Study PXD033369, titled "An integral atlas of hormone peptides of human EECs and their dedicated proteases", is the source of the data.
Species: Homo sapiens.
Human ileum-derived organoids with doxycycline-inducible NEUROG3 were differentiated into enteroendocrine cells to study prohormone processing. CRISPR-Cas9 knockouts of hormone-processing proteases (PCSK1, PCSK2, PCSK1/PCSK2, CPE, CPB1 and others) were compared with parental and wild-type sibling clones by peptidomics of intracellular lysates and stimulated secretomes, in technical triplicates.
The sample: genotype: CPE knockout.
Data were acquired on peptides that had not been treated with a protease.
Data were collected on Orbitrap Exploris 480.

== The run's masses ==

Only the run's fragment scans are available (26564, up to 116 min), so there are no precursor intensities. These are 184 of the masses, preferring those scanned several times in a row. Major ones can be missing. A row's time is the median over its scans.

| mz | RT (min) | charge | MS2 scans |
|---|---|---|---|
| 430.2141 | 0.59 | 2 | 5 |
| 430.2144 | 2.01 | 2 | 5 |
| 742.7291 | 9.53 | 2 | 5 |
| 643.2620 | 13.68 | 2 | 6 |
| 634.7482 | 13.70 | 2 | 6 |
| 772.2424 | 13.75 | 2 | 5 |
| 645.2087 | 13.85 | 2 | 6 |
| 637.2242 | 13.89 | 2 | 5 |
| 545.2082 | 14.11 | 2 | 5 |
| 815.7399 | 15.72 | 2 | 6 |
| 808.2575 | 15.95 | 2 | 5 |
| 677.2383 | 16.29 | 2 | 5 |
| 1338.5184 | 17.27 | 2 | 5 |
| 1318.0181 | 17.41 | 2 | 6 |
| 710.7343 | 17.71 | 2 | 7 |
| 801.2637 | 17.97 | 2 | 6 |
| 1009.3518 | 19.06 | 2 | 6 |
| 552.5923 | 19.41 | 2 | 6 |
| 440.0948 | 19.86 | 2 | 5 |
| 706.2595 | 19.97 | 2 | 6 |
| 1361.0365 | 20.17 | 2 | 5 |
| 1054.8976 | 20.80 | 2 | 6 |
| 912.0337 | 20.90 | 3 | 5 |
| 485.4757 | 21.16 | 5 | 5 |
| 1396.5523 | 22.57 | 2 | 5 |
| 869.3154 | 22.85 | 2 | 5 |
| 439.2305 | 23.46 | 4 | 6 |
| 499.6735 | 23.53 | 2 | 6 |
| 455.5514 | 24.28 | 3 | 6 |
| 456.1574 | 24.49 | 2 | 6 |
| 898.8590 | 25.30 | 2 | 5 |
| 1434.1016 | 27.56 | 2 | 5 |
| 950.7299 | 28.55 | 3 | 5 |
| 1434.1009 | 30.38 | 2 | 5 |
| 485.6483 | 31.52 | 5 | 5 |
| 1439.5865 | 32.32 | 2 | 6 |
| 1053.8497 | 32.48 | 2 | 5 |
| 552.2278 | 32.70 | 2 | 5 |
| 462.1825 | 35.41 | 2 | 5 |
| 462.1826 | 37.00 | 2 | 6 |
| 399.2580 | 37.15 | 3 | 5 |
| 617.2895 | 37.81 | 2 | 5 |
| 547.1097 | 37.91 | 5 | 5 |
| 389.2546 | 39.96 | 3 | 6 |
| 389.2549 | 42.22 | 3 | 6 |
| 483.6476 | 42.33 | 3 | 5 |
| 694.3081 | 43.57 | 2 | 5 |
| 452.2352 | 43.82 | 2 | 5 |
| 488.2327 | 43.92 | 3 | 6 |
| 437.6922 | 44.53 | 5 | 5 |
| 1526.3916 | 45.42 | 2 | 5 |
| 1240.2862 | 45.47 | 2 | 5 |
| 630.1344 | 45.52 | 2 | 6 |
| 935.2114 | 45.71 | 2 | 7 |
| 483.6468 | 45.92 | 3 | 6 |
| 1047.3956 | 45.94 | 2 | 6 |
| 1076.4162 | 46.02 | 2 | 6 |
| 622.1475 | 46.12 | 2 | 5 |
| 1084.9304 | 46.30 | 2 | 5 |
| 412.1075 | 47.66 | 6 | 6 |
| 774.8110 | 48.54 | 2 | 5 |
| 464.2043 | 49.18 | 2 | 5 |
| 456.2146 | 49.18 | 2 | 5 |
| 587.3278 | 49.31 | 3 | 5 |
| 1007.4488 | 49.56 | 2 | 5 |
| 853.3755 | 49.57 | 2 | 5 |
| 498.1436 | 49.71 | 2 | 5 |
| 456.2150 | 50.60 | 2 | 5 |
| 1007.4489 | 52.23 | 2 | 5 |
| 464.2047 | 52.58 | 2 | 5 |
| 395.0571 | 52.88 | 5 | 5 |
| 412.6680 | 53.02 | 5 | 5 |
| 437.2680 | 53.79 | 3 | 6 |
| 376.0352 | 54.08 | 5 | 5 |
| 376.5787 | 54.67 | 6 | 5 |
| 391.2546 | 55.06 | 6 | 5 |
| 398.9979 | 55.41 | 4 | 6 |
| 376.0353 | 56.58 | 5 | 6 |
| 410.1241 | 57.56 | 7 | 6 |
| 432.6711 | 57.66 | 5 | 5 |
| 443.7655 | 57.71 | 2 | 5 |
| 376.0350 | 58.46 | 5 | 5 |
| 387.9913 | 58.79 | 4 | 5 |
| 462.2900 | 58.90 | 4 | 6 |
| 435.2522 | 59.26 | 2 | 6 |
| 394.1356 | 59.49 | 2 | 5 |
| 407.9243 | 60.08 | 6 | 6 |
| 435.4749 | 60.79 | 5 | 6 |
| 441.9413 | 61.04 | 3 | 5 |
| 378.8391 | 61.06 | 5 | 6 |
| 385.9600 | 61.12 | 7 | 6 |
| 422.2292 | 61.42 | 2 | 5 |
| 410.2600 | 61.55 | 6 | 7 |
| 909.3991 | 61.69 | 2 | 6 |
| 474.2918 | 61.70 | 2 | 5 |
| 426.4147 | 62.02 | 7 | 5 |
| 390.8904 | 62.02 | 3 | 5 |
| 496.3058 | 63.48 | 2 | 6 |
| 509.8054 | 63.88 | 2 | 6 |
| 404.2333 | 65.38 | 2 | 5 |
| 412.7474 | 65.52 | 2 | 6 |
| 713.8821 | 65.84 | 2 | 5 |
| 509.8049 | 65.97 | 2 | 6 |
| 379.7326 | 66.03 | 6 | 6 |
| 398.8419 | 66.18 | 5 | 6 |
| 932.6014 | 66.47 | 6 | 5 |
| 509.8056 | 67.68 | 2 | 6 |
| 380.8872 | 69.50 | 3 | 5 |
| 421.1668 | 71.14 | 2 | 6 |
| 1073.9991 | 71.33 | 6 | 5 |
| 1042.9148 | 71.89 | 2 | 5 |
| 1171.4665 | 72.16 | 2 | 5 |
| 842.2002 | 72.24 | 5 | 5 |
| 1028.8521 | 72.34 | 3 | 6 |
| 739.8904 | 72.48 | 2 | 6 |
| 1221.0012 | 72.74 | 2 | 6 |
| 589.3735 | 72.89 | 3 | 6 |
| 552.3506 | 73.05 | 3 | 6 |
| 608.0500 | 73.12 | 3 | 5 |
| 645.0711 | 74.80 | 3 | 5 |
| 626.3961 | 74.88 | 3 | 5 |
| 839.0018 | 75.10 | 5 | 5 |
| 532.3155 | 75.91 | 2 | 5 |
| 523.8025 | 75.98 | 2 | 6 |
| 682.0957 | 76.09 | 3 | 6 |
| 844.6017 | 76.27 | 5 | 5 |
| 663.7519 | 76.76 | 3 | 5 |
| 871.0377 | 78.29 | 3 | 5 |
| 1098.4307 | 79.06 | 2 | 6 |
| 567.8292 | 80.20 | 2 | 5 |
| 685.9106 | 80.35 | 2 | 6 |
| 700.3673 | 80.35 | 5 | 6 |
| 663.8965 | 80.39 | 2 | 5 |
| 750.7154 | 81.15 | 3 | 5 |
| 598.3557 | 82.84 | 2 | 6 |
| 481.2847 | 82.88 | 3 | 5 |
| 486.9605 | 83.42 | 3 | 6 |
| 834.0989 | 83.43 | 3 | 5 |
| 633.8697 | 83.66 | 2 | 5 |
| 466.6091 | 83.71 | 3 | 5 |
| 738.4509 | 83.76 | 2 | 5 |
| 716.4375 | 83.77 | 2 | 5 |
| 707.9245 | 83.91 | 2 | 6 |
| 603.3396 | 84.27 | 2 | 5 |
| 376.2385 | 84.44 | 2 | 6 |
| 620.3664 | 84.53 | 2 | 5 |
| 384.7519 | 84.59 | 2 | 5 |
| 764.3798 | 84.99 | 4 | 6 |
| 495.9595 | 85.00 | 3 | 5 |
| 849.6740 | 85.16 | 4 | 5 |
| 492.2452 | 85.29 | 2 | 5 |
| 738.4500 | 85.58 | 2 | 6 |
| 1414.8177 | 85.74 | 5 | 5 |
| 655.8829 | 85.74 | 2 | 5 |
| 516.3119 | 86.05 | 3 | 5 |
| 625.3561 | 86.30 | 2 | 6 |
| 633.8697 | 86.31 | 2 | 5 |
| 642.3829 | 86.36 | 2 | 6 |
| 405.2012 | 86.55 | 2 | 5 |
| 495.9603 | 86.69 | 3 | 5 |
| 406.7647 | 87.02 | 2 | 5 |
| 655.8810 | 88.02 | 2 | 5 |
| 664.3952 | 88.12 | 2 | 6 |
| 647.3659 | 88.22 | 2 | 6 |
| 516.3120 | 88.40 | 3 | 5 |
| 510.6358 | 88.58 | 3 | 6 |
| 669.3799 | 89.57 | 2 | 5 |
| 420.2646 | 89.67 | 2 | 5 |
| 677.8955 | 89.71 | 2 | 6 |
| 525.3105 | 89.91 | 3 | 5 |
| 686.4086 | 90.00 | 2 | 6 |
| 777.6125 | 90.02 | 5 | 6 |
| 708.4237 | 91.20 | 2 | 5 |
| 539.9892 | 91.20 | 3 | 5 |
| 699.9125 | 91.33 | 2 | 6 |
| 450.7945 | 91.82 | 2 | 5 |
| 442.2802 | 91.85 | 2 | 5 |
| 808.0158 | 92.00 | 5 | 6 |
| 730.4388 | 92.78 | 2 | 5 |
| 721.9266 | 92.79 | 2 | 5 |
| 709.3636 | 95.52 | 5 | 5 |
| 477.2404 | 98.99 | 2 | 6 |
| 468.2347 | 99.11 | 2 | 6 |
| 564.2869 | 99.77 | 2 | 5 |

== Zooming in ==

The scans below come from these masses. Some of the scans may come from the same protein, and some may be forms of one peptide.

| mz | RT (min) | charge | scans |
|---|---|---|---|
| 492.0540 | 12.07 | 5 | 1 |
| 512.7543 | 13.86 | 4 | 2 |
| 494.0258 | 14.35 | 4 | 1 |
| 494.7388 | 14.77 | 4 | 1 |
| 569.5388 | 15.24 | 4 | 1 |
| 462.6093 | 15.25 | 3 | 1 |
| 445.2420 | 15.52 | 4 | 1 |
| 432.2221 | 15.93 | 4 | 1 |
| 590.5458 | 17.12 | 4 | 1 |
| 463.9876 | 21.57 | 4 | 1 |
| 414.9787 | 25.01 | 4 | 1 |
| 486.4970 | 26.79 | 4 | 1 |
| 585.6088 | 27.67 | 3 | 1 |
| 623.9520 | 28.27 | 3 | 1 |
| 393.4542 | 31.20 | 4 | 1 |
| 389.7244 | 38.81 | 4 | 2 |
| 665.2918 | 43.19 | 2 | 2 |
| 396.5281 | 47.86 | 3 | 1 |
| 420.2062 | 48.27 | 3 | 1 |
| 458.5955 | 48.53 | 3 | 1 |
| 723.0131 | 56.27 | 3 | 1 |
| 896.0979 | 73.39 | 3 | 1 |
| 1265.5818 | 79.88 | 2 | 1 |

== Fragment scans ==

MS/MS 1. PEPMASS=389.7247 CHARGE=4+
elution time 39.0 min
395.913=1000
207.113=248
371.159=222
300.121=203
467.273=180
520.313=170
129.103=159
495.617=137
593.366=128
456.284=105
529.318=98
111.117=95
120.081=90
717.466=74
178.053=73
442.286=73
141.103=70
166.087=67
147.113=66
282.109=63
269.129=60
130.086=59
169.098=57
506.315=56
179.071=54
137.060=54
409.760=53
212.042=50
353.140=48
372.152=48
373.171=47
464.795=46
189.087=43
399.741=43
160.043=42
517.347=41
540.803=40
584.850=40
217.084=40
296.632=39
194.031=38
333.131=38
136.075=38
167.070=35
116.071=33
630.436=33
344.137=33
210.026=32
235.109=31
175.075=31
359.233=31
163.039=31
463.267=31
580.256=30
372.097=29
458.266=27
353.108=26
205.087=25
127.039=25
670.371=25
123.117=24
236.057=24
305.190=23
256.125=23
Best candidate: APSDPRLRQFLQK - probable
From: Somatostatin (SST, P61278)
Peak annotations:
395.913 → y9^3+
371.159 → b4
300.121 → PSD internal
129.103 → y1-H2O
495.617 → y12^3+
593.366 → y9^2+
120.081 → Imm-F
141.103 → a2
147.113 → y1
282.109 → PSD-H2O internal
130.086 → y1-NH3
169.098 → b2
584.850 → y9-NH3^2+
463.267 → y11^3+
256.125 → b3

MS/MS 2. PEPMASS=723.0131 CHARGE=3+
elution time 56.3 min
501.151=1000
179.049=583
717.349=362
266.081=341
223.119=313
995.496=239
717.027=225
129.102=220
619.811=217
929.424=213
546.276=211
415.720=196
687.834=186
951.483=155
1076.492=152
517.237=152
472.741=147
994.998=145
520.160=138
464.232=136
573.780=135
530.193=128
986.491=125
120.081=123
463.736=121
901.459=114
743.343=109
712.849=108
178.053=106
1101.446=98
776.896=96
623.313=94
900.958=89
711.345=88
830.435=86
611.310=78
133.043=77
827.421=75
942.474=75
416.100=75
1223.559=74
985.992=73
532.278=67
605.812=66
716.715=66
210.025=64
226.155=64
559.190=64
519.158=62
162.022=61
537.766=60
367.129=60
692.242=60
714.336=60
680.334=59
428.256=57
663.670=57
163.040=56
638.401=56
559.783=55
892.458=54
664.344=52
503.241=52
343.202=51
Best candidate: ERKAGC(+57.02)KNFFWKTFTSC(+57.02) - confident
From: Somatostatin (SST, P61278)
Peak annotations:
179.049 → y1
266.081 → y2
995.496 → b16^2+ iso1
619.811 → b10^2+
929.424 → y7
546.276 → b9^2+
415.720 → b7^2+
951.483 → b15^2+
1076.492 → y8
472.741 → b8^2+
994.998 → b16^2+
464.232 → b8-NH3^2+
986.491 → b16-NH3^2+
120.081 → Imm-F
463.736 → b8-H2O^2+
901.459 → b14^2+ iso1
743.343 → y6
712.849 → b11^2+
776.896 → b12^2+
900.958 → b14^2+
830.435 → b7
133.043 → Imm-C(cam)
827.421 → b13^2+
942.474 → b15-H2O^2+
1223.559 → y9
985.992 → b16-H2O^2+
537.766 → b9-NH3^2+
367.129 → y3

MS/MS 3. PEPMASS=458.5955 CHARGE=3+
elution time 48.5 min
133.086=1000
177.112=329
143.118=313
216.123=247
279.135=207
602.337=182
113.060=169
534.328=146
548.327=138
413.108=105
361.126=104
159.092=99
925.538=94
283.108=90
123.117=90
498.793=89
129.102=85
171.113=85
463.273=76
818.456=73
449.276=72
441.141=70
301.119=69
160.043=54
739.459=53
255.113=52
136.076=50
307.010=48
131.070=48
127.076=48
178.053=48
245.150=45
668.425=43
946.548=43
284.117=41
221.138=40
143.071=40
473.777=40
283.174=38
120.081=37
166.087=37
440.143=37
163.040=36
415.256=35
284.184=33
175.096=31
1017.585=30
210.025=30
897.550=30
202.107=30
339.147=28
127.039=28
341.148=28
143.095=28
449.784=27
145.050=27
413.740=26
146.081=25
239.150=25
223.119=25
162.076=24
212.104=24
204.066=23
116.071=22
Best candidate: AVWAKGIRNVPY - confident
From: Large ribosomal subunit protein eL31 (RPL31, P62899)
Peak annotations:
143.118 → a2
279.135 → y2
602.337 → y10^2+
548.327 → b10^2+
159.092 → Imm-W
498.793 → b9^2+
171.113 → b2
818.456 → y7
136.076 → Imm-Y
946.548 → y8
473.777 → y8^2+
1017.585 → y9

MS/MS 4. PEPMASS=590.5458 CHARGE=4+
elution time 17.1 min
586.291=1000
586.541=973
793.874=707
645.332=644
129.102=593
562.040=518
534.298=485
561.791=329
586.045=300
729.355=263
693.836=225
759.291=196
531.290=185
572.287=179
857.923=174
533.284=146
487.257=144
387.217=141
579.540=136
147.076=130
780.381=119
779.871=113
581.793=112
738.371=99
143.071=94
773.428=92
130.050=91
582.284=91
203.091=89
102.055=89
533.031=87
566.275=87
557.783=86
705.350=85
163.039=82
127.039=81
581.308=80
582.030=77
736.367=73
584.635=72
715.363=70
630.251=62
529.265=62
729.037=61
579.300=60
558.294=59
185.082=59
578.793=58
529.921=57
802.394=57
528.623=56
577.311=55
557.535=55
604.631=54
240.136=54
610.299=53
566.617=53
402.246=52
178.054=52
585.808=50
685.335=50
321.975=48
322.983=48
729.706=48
Best candidate: DDRNEEKRITEAEKNERVQ - confident
From: Ezrin (EZR, P15311)
Peak annotations:
586.291 → precursor-NH3^4+
586.541 → precursor-NH3^4+ iso1
793.874 → b13^2+
645.332 → y5
562.040 → y18^4+ iso1
534.298 → y13^3+
561.791 → y18^4+
586.045 → precursor-H2O^4+
729.355 → b12^2+
693.836 → b11^2+
759.291 → b6
531.290 → y4
572.287 → b14^3+
857.923 → b14^2+
533.284 → y17^4+ iso1
487.257 → y8^2+
387.217 → y6^2+
147.076 → y1
738.371 → b18^3+
773.428 → y6
130.050 → y1-NH3
102.055 → Imm-E
533.031 → y17^4+
705.350 → b17^3+
630.251 → b5
579.300 → b9^2+ iso1
185.082 → b3-H2O^2+
578.793 → b9^2+
577.311 → y14^3+
610.299 → b15^3+
402.246 → y3

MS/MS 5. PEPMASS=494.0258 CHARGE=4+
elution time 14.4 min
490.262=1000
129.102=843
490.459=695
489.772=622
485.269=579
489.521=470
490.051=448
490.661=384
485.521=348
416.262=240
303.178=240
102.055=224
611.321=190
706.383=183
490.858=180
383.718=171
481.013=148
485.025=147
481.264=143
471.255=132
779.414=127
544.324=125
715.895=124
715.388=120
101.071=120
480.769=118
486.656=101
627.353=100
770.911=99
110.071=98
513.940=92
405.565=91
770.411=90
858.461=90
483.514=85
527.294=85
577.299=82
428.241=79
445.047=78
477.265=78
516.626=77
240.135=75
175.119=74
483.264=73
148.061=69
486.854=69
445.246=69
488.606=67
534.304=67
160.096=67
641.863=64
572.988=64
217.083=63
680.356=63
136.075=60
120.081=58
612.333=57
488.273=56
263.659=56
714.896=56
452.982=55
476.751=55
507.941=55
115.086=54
Best candidate: EKTKKAERELSEQIQR - probable
From: Ezrin (EZR, P15311)
Peak annotations:
489.772 → precursor-NH3^4+
489.521 → precursor-H2O^4+
416.262 → y3
303.178 → y2
102.055 → a1
706.383 → b12-H2O^2+
779.414 → b13^2+
544.324 → y4
715.895 → b12^2+ iso1
715.388 → b12^2+
101.071 → Imm-Q
770.911 → b13-NH3^2+
770.411 → b13-H2O^2+
858.461 → y14^2+
527.294 → y4-NH3
428.241 → y7-H2O^2+
477.265 → b12^3+
240.135 → b2-H2O
175.119 → y1
641.863 → b11-H2O^2+

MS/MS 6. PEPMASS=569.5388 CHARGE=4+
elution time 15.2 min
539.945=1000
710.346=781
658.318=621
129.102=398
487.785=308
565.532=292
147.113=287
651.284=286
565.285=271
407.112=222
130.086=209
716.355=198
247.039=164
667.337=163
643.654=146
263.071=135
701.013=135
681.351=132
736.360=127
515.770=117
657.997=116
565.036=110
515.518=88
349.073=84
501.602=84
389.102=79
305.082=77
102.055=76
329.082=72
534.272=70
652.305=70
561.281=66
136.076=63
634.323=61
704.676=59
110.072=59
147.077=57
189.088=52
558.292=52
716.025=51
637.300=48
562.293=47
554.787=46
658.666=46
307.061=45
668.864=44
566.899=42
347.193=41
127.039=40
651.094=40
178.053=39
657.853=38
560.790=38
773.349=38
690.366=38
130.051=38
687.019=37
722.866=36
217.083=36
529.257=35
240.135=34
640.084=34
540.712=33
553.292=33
Best candidate: SEGIRDDRNEEKRITEAEK - probable
From: Ezrin (EZR, P15311)
Peak annotations:
539.945 → y13^3+
710.346 → b18^3+
658.318 → b6
129.102 → y1-H2O
487.785 → y8^2+
565.532 → precursor-NH3^4+ iso1
147.113 → y1
651.284 → b11^2+
565.285 → precursor-NH3^4+
130.086 → y1-NH3
667.337 → b17^3+
643.654 → b16^3+
515.770 → y17^4+ iso1
565.036 → precursor-H2O^4+
515.518 → y17^4+
501.602 → y12^3+
102.055 → Imm-E
189.088 → a2
347.193 → y3
773.349 → b7
690.366 → y6
687.019 → y17^3+
217.083 → b2
529.257 → b13^3+

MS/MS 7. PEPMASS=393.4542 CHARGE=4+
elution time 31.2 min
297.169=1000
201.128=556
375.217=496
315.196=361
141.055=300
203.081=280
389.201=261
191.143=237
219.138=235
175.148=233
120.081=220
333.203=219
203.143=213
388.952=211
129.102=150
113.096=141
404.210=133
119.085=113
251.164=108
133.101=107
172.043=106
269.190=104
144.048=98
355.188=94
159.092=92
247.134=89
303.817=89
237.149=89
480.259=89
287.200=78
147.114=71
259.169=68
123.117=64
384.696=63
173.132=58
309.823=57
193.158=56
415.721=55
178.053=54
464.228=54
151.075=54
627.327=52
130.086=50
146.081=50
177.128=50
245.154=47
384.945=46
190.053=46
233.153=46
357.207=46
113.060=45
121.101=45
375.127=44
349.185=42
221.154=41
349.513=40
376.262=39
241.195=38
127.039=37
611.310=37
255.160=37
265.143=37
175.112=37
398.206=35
Relative to scan 2, the neutral mass is about 596.23 Da lighter. Shared peaks include that scan's b7^2+. Shifted by that mass: scan 2's y6 to 147.114 (y1 here), y8 to 480.259 (y3 here), y9 to 627.327 (y4 here).
Best candidate: ERKAGC(+57.02)KNFFWK - probable
From: Somatostatin (SST, P61278)
Peak annotations:
389.201 → precursor-NH3^4+
120.081 → Imm-F
388.952 → precursor-H2O^4+
129.102 → y1-H2O
159.092 → Imm-W
480.259 → y3
147.114 → y1
415.721 → b7^2+
464.228 → b8-NH3^2+
627.327 → y4
130.086 → y1-NH3

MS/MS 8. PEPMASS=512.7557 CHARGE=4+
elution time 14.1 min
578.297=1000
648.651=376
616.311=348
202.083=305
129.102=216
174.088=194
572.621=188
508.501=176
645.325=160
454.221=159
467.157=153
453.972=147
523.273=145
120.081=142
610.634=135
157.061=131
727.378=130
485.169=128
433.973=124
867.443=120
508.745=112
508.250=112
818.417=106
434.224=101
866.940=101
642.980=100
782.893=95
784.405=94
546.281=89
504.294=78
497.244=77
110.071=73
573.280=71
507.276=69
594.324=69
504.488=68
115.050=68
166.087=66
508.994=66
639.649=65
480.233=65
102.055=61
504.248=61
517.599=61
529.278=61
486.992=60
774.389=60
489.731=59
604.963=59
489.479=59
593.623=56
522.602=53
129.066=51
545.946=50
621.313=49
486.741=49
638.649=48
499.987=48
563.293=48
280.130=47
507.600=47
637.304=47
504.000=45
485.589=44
Best candidate: NSNPAMAPRERKAGC(+57.02)KNF - probable
From: Somatostatin (SST, P61278)
Peak annotations:
578.297 → y15^3+
616.311 → y16^3+
202.083 → b2
174.088 → a2
508.501 → precursor-NH3^4+
645.325 → y17^3+
120.081 → Imm-F
433.973 → y15^4+
867.443 → y15^2+ iso1
508.250 → precursor-H2O^4+
818.417 → y14^2+
434.224 → y15^4+ iso1
866.940 → y15^2+
782.893 → y13^2+
546.281 → y9-H2O^2+
166.087 → y1
102.055 → Imm-E
774.389 → y13-NH3^2+
129.066 → AG internal
545.946 → y14^3+
280.130 → y2

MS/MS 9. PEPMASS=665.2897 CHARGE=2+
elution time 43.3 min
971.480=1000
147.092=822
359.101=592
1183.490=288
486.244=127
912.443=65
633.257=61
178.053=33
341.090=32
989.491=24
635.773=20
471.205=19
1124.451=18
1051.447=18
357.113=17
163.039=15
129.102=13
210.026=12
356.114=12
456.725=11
Best candidate: no confident match

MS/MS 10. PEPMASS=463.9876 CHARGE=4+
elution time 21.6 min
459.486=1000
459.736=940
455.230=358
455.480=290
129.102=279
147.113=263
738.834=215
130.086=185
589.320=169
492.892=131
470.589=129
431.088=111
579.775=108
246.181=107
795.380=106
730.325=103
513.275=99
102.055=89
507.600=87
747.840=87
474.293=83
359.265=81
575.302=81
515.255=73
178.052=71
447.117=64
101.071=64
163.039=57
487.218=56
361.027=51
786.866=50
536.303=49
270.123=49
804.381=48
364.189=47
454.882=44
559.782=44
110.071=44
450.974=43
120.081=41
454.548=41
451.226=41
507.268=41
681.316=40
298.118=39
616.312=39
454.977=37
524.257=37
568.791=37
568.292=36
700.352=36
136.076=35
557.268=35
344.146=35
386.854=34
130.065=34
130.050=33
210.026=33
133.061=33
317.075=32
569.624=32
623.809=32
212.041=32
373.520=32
Best candidate: EWQHRAKEAQDDLVK - confident
From: Ezrin (EZR, P15311)
Peak annotations:
459.486 → precursor-H2O^4+
459.736 → precursor-NH3^4+
129.102 → y1-H2O
147.113 → y1
738.834 → b12-H2O^2+
130.086 → y1-NH3
589.320 → y5
470.589 → y12^3+
246.181 → y2
795.380 → b13-H2O^2+
513.275 → y13^3+
102.055 → a1
747.840 → b12^2+
474.293 → y4
359.265 → y3
575.302 → y14^3+
101.071 → Imm-Q
804.381 → b13^2+
559.782 → b9-H2O^2+
110.071 → Imm-H
681.316 → b11-H2O^2+
298.118 → b2-H2O
524.257 → b8-H2O^2+
568.791 → b9^2+
700.352 → y6-NH3
344.146 → DDL internal
623.809 → b10-H2O^2+

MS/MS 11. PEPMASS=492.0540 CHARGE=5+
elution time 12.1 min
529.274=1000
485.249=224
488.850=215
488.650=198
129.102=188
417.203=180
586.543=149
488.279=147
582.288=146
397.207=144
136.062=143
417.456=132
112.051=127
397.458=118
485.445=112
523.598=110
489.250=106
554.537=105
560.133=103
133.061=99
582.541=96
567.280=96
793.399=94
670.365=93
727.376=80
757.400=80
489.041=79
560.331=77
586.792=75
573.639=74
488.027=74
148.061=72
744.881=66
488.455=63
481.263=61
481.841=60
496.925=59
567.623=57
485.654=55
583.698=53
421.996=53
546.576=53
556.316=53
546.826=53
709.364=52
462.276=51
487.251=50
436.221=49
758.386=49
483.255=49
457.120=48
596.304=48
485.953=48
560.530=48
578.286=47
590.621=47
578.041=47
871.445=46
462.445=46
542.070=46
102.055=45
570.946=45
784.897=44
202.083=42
Best candidate: LQRSANSNPAMAPRERKAGC(+57.02)KN - probable
From: Somatostatin (SST, P61278)
Peak annotations:
529.274 → y14^3+
488.850 → precursor-NH3^5+ iso1
488.650 → precursor-NH3^5+
133.061 → y1
567.280 → y15^3+
793.399 → y14^2+
670.365 → b6
757.400 → b7
744.881 → y13^2+
488.455 → precursor-H2O^5+
496.925 → y13^3+
556.316 → b5
709.364 → y12^2+
436.221 → b8^2+
596.304 → y16^3+
871.445 → b8
102.055 → Imm-E
784.897 → y14-NH3^2+

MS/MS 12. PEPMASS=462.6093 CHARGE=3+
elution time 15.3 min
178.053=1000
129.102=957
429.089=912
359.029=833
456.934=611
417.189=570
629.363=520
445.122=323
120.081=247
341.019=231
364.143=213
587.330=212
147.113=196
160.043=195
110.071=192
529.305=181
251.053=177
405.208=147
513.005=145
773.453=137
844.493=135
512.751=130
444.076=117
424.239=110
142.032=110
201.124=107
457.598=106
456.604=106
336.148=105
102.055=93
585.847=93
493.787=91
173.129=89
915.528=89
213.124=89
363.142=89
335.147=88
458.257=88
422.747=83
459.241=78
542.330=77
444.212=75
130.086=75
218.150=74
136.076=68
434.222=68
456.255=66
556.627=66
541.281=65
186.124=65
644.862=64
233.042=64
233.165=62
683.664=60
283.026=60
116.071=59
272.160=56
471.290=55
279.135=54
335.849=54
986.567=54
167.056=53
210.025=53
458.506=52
Best candidate: KSLAAAAGKQELAK - confident
From: Somatostatin (SST, P61278)
Peak annotations:
129.102 → y1-H2O
456.934 → precursor-NH3^3+
629.363 → y13^2+
147.113 → y1
529.305 → y11^2+
773.453 → y7
844.493 → y8
201.124 → y2-NH3
456.604 → precursor-H2O^3+
102.055 → Imm-E
585.847 → y12^2+
493.787 → y10^2+
915.528 → y9
422.747 → y8^2+
542.330 → b6
130.086 → y1-NH3
218.150 → y2
272.160 → SLA internal
471.290 → b5
986.567 → y10

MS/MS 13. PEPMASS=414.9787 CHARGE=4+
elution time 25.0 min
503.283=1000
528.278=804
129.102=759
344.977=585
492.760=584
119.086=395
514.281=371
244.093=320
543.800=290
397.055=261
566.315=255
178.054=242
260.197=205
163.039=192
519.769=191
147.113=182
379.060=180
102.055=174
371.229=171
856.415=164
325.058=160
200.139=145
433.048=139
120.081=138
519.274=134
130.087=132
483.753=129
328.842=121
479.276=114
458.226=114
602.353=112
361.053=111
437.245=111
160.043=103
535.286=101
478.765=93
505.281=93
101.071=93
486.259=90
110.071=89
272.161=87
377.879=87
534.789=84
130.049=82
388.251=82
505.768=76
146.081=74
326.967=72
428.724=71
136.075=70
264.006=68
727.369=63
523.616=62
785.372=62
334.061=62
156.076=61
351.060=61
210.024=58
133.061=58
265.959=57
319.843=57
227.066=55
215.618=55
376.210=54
Best candidate: AKEELERQAVDQIK - confident
From: Ezrin (EZR, P15311)
Peak annotations:
503.283 → y4
528.278 → b9^2+
129.102 → y1-H2O
492.760 → b8^2+
244.093 → DQ internal
543.800 → y9^2+
260.197 → y2
519.769 → b9-NH3^2+
147.113 → y1
102.055 → Imm-E
371.229 → y3-NH3
200.139 → b2
519.274 → b9-H2O^2+
130.087 → y1-NH3
483.753 → b8-H2O^2+
328.842 → b8^3+
479.276 → y8^2+
458.226 → b4
602.353 → y5
535.286 → y9-NH3^2+
101.071 → Imm-Q
486.259 → y4-NH3
534.789 → y9-H2O^2+
388.251 → y3

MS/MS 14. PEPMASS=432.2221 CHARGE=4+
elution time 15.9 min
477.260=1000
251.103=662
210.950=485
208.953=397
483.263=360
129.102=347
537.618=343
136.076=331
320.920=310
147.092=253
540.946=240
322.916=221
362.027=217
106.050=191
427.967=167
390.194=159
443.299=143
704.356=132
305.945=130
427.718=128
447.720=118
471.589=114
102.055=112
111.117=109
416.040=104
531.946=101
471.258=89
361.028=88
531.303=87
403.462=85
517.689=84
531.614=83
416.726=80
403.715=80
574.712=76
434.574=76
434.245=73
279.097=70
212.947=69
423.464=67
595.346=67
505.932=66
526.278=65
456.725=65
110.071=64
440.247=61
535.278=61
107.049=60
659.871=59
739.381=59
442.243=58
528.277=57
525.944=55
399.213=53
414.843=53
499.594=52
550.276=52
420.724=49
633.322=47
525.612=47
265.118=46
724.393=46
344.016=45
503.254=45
Best candidate: DYEEKTKKAERELS - confident
From: Ezrin (EZR, P15311)
Peak annotations:
251.103 → a2
483.263 → y12^3+
537.618 → y13^3+
136.076 → Imm-Y
540.946 → b13^3+
106.050 → y1
427.967 → precursor-NH3^4+
704.356 → y6
427.718 → precursor-H2O^4+
447.720 → b7^2+
102.055 → Imm-E
531.303 → y9^2+
403.462 → y13^4+
416.726 → y7^2+
403.715 → y13^4+ iso1
279.097 → b2
595.346 → y10^2+
440.247 → y11^3+
659.871 → y11^2+
528.277 → EREL internal
633.322 → y5
724.393 → y12^2+
503.254 → b12^3+

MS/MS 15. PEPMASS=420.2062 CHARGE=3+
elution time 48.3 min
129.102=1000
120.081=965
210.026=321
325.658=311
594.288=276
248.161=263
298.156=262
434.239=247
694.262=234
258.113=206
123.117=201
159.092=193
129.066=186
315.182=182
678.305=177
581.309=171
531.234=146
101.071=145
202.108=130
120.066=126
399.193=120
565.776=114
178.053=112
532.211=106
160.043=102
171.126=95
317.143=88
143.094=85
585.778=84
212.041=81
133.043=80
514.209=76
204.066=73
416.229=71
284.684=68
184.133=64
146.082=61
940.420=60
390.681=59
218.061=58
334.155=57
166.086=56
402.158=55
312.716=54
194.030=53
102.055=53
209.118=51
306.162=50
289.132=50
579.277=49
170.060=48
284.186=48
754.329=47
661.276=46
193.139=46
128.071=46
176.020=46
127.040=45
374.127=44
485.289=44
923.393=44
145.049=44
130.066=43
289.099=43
Best candidate: AGC(+57.02)KNFFWKT - confident
From: Somatostatin (SST, P61278)
Peak annotations:
120.081 → Imm-F
594.288 → y9^2+
248.161 → y2
434.239 → y3
159.092 → Imm-W
129.066 → b2
678.305 → b6
581.309 → y4
531.234 → b5
101.071 → a2
120.066 → y1
565.776 → y8^2+
585.778 → y9-NH3^2+
133.043 → Imm-C(cam)
514.209 → b5-NH3
416.229 → y3-H2O
102.055 → y1-H2O
661.276 → b6-NH3
289.099 → b3

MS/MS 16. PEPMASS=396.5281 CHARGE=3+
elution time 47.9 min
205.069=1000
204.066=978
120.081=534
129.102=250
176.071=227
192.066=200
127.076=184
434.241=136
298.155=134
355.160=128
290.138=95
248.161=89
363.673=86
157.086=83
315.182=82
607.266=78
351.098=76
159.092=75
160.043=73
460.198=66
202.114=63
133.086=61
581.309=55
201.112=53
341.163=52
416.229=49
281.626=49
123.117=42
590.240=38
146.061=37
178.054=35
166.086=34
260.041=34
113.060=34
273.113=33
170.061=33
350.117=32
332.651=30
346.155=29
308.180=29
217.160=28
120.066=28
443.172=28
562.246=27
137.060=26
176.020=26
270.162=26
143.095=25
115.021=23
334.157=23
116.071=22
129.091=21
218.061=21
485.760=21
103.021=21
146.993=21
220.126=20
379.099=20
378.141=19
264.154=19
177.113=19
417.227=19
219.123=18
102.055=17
Compared with scan 15, the neutral mass is about 71.03 Da lighter. Recurring here: that scan's y1, y2, y3 and y4. Moved by the same mass: that scan's b3 to 218.061 (b2 here), b5 to 460.198 (b4 here), b6 to 607.266 (b5 here).
Best candidate: GC(+57.02)KNFFWKT - confident
From: Somatostatin (SST, P61278)
Peak annotations:
120.081 → Imm-F
434.241 → y3
248.161 → y2
607.266 → b5
159.092 → Imm-W
460.198 → b4
581.309 → y4
416.229 → y3-H2O
590.240 → b5-NH3
346.155 → b3
120.066 → y1
443.172 → b4-NH3
116.071 → y2-NH3^2+
218.061 → b2
485.760 → y7^2+
102.055 → y1-H2O

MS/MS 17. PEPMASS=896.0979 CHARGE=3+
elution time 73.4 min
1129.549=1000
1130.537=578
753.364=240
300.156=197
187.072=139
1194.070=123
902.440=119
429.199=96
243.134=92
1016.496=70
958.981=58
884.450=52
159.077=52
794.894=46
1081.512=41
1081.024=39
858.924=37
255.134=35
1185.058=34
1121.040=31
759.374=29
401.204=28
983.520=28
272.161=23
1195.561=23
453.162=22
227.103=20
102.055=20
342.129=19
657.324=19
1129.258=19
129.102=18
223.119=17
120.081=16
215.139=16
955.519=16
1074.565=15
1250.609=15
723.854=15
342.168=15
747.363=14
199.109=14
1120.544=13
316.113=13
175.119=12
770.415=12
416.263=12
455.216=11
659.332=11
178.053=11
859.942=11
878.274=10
Best candidate: DALEPEDLSQAAEQDEMRLELQR - confident
From: Somatostatin (SST, P61278)
Peak annotations:
1129.549 → y19^2+
300.156 → b3
187.072 → b2
1194.070 → y20^2+
902.440 → y15^2+
429.199 → b4
243.134 → LE internal
1016.496 → y17^2+
958.981 → y16^2+
159.077 → a2
794.894 → y13^2+
1081.024 → y18^2+
858.924 → y14^2+
1185.058 → y20-H2O^2+
1121.040 → y19-NH3^2+
759.374 → y12^2+
401.204 → a4
272.161 → a3
227.103 → EP internal
102.055 → Imm-E
342.129 → PED internal
215.139 → LE-CO internal
1074.565 → y8
1250.609 → y21^2+
723.854 → y11^2+
199.109 → EP-CO internal
1120.544 → y19-H2O^2+
175.119 → y1
416.263 → y3
455.216 → PEDL internal
659.332 → y10^2+

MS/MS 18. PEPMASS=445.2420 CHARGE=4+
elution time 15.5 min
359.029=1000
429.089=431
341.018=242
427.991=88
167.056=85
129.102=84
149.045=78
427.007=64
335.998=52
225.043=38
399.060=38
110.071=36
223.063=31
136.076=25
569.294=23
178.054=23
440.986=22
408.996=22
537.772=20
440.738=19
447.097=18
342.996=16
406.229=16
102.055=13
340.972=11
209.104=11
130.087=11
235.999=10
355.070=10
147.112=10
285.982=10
Best candidate: HAVSEGTKAVTKYTSAK - probable
From: Histone H2B type 1-J (H2BC11, P06899) (or a close relative)
Peak annotations:
129.102 → y1-H2O
110.071 → Imm-H
136.076 → Imm-Y
569.294 → y5
440.986 → precursor-NH3^4+
440.738 → precursor-H2O^4+
406.229 → y4
102.055 → Imm-E
209.104 → b2
130.087 → y1-NH3
147.112 → y1

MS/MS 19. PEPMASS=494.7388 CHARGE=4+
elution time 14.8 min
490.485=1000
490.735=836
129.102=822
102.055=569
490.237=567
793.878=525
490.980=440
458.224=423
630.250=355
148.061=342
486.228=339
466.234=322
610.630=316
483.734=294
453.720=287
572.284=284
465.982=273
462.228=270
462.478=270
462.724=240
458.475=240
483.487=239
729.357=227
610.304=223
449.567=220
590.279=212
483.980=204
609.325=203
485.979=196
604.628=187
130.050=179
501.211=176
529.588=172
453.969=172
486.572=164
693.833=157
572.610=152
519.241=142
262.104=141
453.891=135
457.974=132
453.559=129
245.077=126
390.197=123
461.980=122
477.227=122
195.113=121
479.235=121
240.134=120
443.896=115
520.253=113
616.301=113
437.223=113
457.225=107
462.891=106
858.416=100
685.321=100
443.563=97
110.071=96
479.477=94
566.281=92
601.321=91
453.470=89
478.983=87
Against scan 4, the neutral mass is about 383.23 Da lighter. Recurring here: that scan's b5, b11^2+, b12^2+, b13^2+, b14^3+ and b15^3+. Moved by the same mass, divided by the ion's charge: that scan's y4 to 148.061 (y1 here), y5 to 262.104 (y2 here), y6 to 390.197 (y3 here), y14^3+ to 449.567 (y11^3+ here), y17^4+ to 437.223 (y14^4+ here).
Best candidate: DDRNEEKRITEAEKNE - confident
From: Ezrin (EZR, P15311)
Peak annotations:
490.485 → precursor-NH3^4+
490.735 → precursor-NH3^4+ iso1
102.055 → Imm-E
490.237 → precursor-H2O^4+
793.878 → b13^2+
458.224 → y8-H2O^2+
630.250 → b5
148.061 → y1
466.234 → y15^4+ iso1
572.284 → b14^3+
465.982 → y15^4+
729.357 → b12^2+
610.304 → b15^3+
449.567 → y11^3+
590.279 → y5
609.325 → y10^2+
130.050 → y1-H2O
501.211 → b4
529.588 → b13^3+
486.572 → b12^3+
693.833 → b11^2+
519.241 → y4
262.104 → y2
245.077 → y2-NH3
390.197 → y3
437.223 → y14^4+
462.891 → b11^3+
685.321 → b11-NH3^2+

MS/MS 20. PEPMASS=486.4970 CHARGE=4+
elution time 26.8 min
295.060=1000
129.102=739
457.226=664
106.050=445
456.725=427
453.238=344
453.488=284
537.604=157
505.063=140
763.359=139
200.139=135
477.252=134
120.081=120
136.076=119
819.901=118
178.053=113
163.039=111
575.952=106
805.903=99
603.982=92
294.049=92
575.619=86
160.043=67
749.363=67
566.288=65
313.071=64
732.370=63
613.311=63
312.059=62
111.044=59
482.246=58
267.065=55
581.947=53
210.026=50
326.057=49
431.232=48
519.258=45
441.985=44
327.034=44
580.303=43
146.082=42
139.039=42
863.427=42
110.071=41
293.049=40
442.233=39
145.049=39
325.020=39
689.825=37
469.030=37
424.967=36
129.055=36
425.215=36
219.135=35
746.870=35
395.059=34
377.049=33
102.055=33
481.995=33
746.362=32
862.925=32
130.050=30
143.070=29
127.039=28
Best candidate: AKFGDYNKEVHKSGYLS - probable
From: Ezrin (EZR, P15311)
Peak annotations:
106.050 → y1
200.139 → b2
120.081 → Imm-F
136.076 → Imm-Y
575.952 → b15^3+ iso1
575.619 → b15^3+
613.311 → b16^3+
482.246 → precursor-NH3^4+
581.947 → y15^3+
519.258 → b5
863.427 → y15-H2O^2+
110.071 → Imm-H
219.135 → y2
102.055 → Imm-E
481.995 → precursor-H2O^4+
862.925 → b15^2+

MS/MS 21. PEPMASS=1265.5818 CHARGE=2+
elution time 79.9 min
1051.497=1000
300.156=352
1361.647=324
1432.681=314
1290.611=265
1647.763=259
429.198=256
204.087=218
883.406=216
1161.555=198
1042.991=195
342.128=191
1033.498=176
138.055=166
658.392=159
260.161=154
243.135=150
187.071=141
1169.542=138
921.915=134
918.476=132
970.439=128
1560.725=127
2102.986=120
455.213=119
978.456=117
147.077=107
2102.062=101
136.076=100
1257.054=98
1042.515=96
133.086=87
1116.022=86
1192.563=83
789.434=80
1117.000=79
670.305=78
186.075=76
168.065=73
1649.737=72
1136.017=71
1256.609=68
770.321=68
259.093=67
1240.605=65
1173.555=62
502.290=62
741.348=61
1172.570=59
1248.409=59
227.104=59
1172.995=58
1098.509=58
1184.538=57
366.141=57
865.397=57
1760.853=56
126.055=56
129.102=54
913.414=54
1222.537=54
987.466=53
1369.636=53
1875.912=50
Against scan 17, the neutral mass is about 156.12 Da lighter. The peaks in common include scan 17's b2, b3 and b4. Shifted by that mass, divided by the ion's charge: scan 17's y19^2+ to 1051.497 (y18^2+ here), y20^2+ to 1116.022 (y19^2+ here), y21^2+ to 1172.570 (y20^2+ here).
Best candidate: DALEPEDLSQAAEQDEMRLELQ - confident
From: Somatostatin (SST, P61278)
Peak annotations:
1051.497 → y18^2+
300.156 → b3
1361.647 → y11
1432.681 → y12
1290.611 → y10
1647.763 → y14
429.198 → b4
883.406 → b8
1161.555 → y9
1042.991 → y18-NH3^2+
342.128 → PED internal
1033.498 → y8
658.392 → y5
260.161 → y2
243.135 → y2-NH3
187.071 → b2
1169.542 → b11
918.476 → y7
970.439 → b9
1560.725 → y13
455.213 → PEDL internal
147.077 → y1
1257.054 → precursor-NH3^2+
1116.022 → y19^2+
1192.563 → b21^2+
789.434 → y6
670.305 → PEDLSQ internal
1136.017 → b20^2+
1256.609 → precursor-H2O^2+
770.321 → b7
502.290 → y4
1172.570 → y20^2+
227.104 → EP internal
1098.509 → b10
865.397 → b8-H2O
1760.853 → y15
1222.537 → b12-H2O
1369.636 → b13
1875.912 → y16

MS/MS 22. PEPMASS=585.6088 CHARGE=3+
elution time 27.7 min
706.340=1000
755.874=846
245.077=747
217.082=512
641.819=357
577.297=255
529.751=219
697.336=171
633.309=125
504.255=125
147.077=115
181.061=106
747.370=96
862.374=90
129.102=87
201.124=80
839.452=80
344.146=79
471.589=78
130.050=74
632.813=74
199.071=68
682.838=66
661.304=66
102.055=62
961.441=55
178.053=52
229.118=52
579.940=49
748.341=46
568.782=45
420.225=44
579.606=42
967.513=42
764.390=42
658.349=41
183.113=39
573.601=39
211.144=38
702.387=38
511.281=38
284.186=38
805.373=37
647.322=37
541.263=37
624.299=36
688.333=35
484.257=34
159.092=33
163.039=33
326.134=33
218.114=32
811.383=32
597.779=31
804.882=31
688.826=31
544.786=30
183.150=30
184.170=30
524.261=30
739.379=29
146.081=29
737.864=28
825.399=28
Best candidate: DEVEEWQHRAKEAQ - confident
From: Ezrin (EZR, P15311)
Peak annotations:
706.340 → y11^2+
755.874 → y12^2+
245.077 → b2
217.082 → a2
641.819 → y10^2+
577.297 → y9^2+
697.336 → y11-H2O^2+
633.309 → y10-NH3^2+
504.255 → y12^3+
147.077 → y1
201.124 → EV-CO internal
839.452 → y7
344.146 → b3
130.050 → y1-NH3
632.813 → y10-H2O^2+
102.055 → Imm-E
229.118 → EV internal
579.940 → precursor-H2O^3+ iso1
568.782 → y9-NH3^2+
420.225 → y7^2+
579.606 → precursor-H2O^3+
967.513 → y8
702.387 → y6
484.257 → y8^2+
159.092 → Imm-W
326.134 → b3-H2O
218.114 → y2
811.383 → y13-H2O^2+
804.882 → b13^2+

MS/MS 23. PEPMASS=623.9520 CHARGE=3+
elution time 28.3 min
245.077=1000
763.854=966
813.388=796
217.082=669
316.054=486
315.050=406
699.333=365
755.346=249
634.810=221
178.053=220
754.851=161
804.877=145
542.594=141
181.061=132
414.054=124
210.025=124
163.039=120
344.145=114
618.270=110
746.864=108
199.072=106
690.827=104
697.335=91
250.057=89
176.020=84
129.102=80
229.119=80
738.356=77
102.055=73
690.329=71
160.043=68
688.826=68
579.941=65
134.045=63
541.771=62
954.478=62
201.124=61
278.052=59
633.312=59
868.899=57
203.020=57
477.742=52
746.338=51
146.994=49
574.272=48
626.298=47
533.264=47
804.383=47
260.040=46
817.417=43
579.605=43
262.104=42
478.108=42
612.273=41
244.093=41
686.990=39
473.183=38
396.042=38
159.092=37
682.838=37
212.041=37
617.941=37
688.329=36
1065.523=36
Compared with scan 22, the neutral mass is about 115.03 Da heavier. Shared peaks include scan 22's b2, b3 and b13^2+. Shifted by that mass, divided by the ion's charge: that scan's y1 to 262.104 (y2 here), y6 to 817.417 (y7 here), y7 to 954.478 (y8 here), y7^2+ to 477.742 (y8^2+ here), y8^2+ to 541.771 (y9^2+ here).
Best candidate: DEVEEWQHRAKEAQD - confident
From: Ezrin (EZR, P15311)
Peak annotations:
245.077 → b2
763.854 → y12^2+
813.388 → y13^2+
217.082 → a2
699.333 → y11^2+
755.346 → y12-NH3^2+
634.810 → y10^2+
754.851 → y12-H2O^2+
804.877 → b13^2+
542.594 → y13^3+
344.145 → b3
618.270 → precursor-NH3^3+
690.827 → y11-H2O^2+ iso1
229.119 → EV internal
102.055 → Imm-E
690.329 → y11-H2O^2+
134.045 → y1
541.771 → y9^2+
954.478 → y8
201.124 → EV-CO internal
868.899 → b14^2+
477.742 → y8^2+
626.298 → y10-NH3^2+
804.383 → y13-H2O^2+
817.417 → y7
262.104 → y2
244.093 → y2-H2O
159.092 → Imm-W
617.941 → precursor-H2O^3+

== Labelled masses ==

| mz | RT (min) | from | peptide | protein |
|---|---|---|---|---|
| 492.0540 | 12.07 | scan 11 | LQRSANSNPAMAPRERKAGC(+57.02)KN | SST |
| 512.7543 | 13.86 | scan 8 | NSNPAMAPRERKAGC(+57.02)KNF | SST |
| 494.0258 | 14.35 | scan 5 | EKTKKAERELSEQIQR | EZR |
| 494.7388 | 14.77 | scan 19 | DDRNEEKRITEAEKNE | EZR |
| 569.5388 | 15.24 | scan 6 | SEGIRDDRNEEKRITEAEK | EZR |
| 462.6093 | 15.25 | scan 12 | KSLAAAAGKQELAK | SST |
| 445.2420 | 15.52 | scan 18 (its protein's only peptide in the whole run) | HAVSEGTKAVTKYTSAK | H2BC11 (or a close relative) (rests on one peptide) |
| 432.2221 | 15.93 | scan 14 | DYEEKTKKAERELS | EZR |
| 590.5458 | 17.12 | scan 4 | DDRNEEKRITEAEKNERVQ | EZR |
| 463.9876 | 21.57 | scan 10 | EWQHRAKEAQDDLVK | EZR |
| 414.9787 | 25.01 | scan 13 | AKEELERQAVDQIK | EZR |
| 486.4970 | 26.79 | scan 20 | AKFGDYNKEVHKSGYLS | EZR |
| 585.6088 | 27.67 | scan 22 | DEVEEWQHRAKEAQ | EZR |
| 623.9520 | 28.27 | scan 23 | DEVEEWQHRAKEAQD | EZR |
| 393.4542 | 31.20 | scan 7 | ERKAGC(+57.02)KNFFWK | SST |
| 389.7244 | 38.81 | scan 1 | APSDPRLRQFLQK | SST |
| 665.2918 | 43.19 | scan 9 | not assigned | - |
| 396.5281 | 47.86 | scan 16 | GC(+57.02)KNFFWKT | SST |
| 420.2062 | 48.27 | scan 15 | AGC(+57.02)KNFFWKT | SST |
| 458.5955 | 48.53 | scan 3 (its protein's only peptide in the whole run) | AVWAKGIRNVPY | RPL31 (rests on one peptide) |
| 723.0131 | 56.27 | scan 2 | ERKAGC(+57.02)KNFFWKTFTSC(+57.02) | SST |
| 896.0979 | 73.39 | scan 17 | DALEPEDLSQAAEQDEMRLELQR | SST |
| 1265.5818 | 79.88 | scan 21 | DALEPEDLSQAAEQDEMRLELQ | SST |

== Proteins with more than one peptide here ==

- Scans 1, 2, 7, 8, 11, 12, 15, 16, 17 and 21: 10 peptides of Somatostatin (SST, P61278). These scans cover residues 25-50 and 66-116 of its 116 residues.
- Scans 4, 5, 6, 10, 13, 14, 19, 20, 22 and 23: 10 peptides of Ezrin (EZR, P15311). These scans cover residues 132-148, 353-371, 399-412, 440-458 and 505-528 of its 586 residues.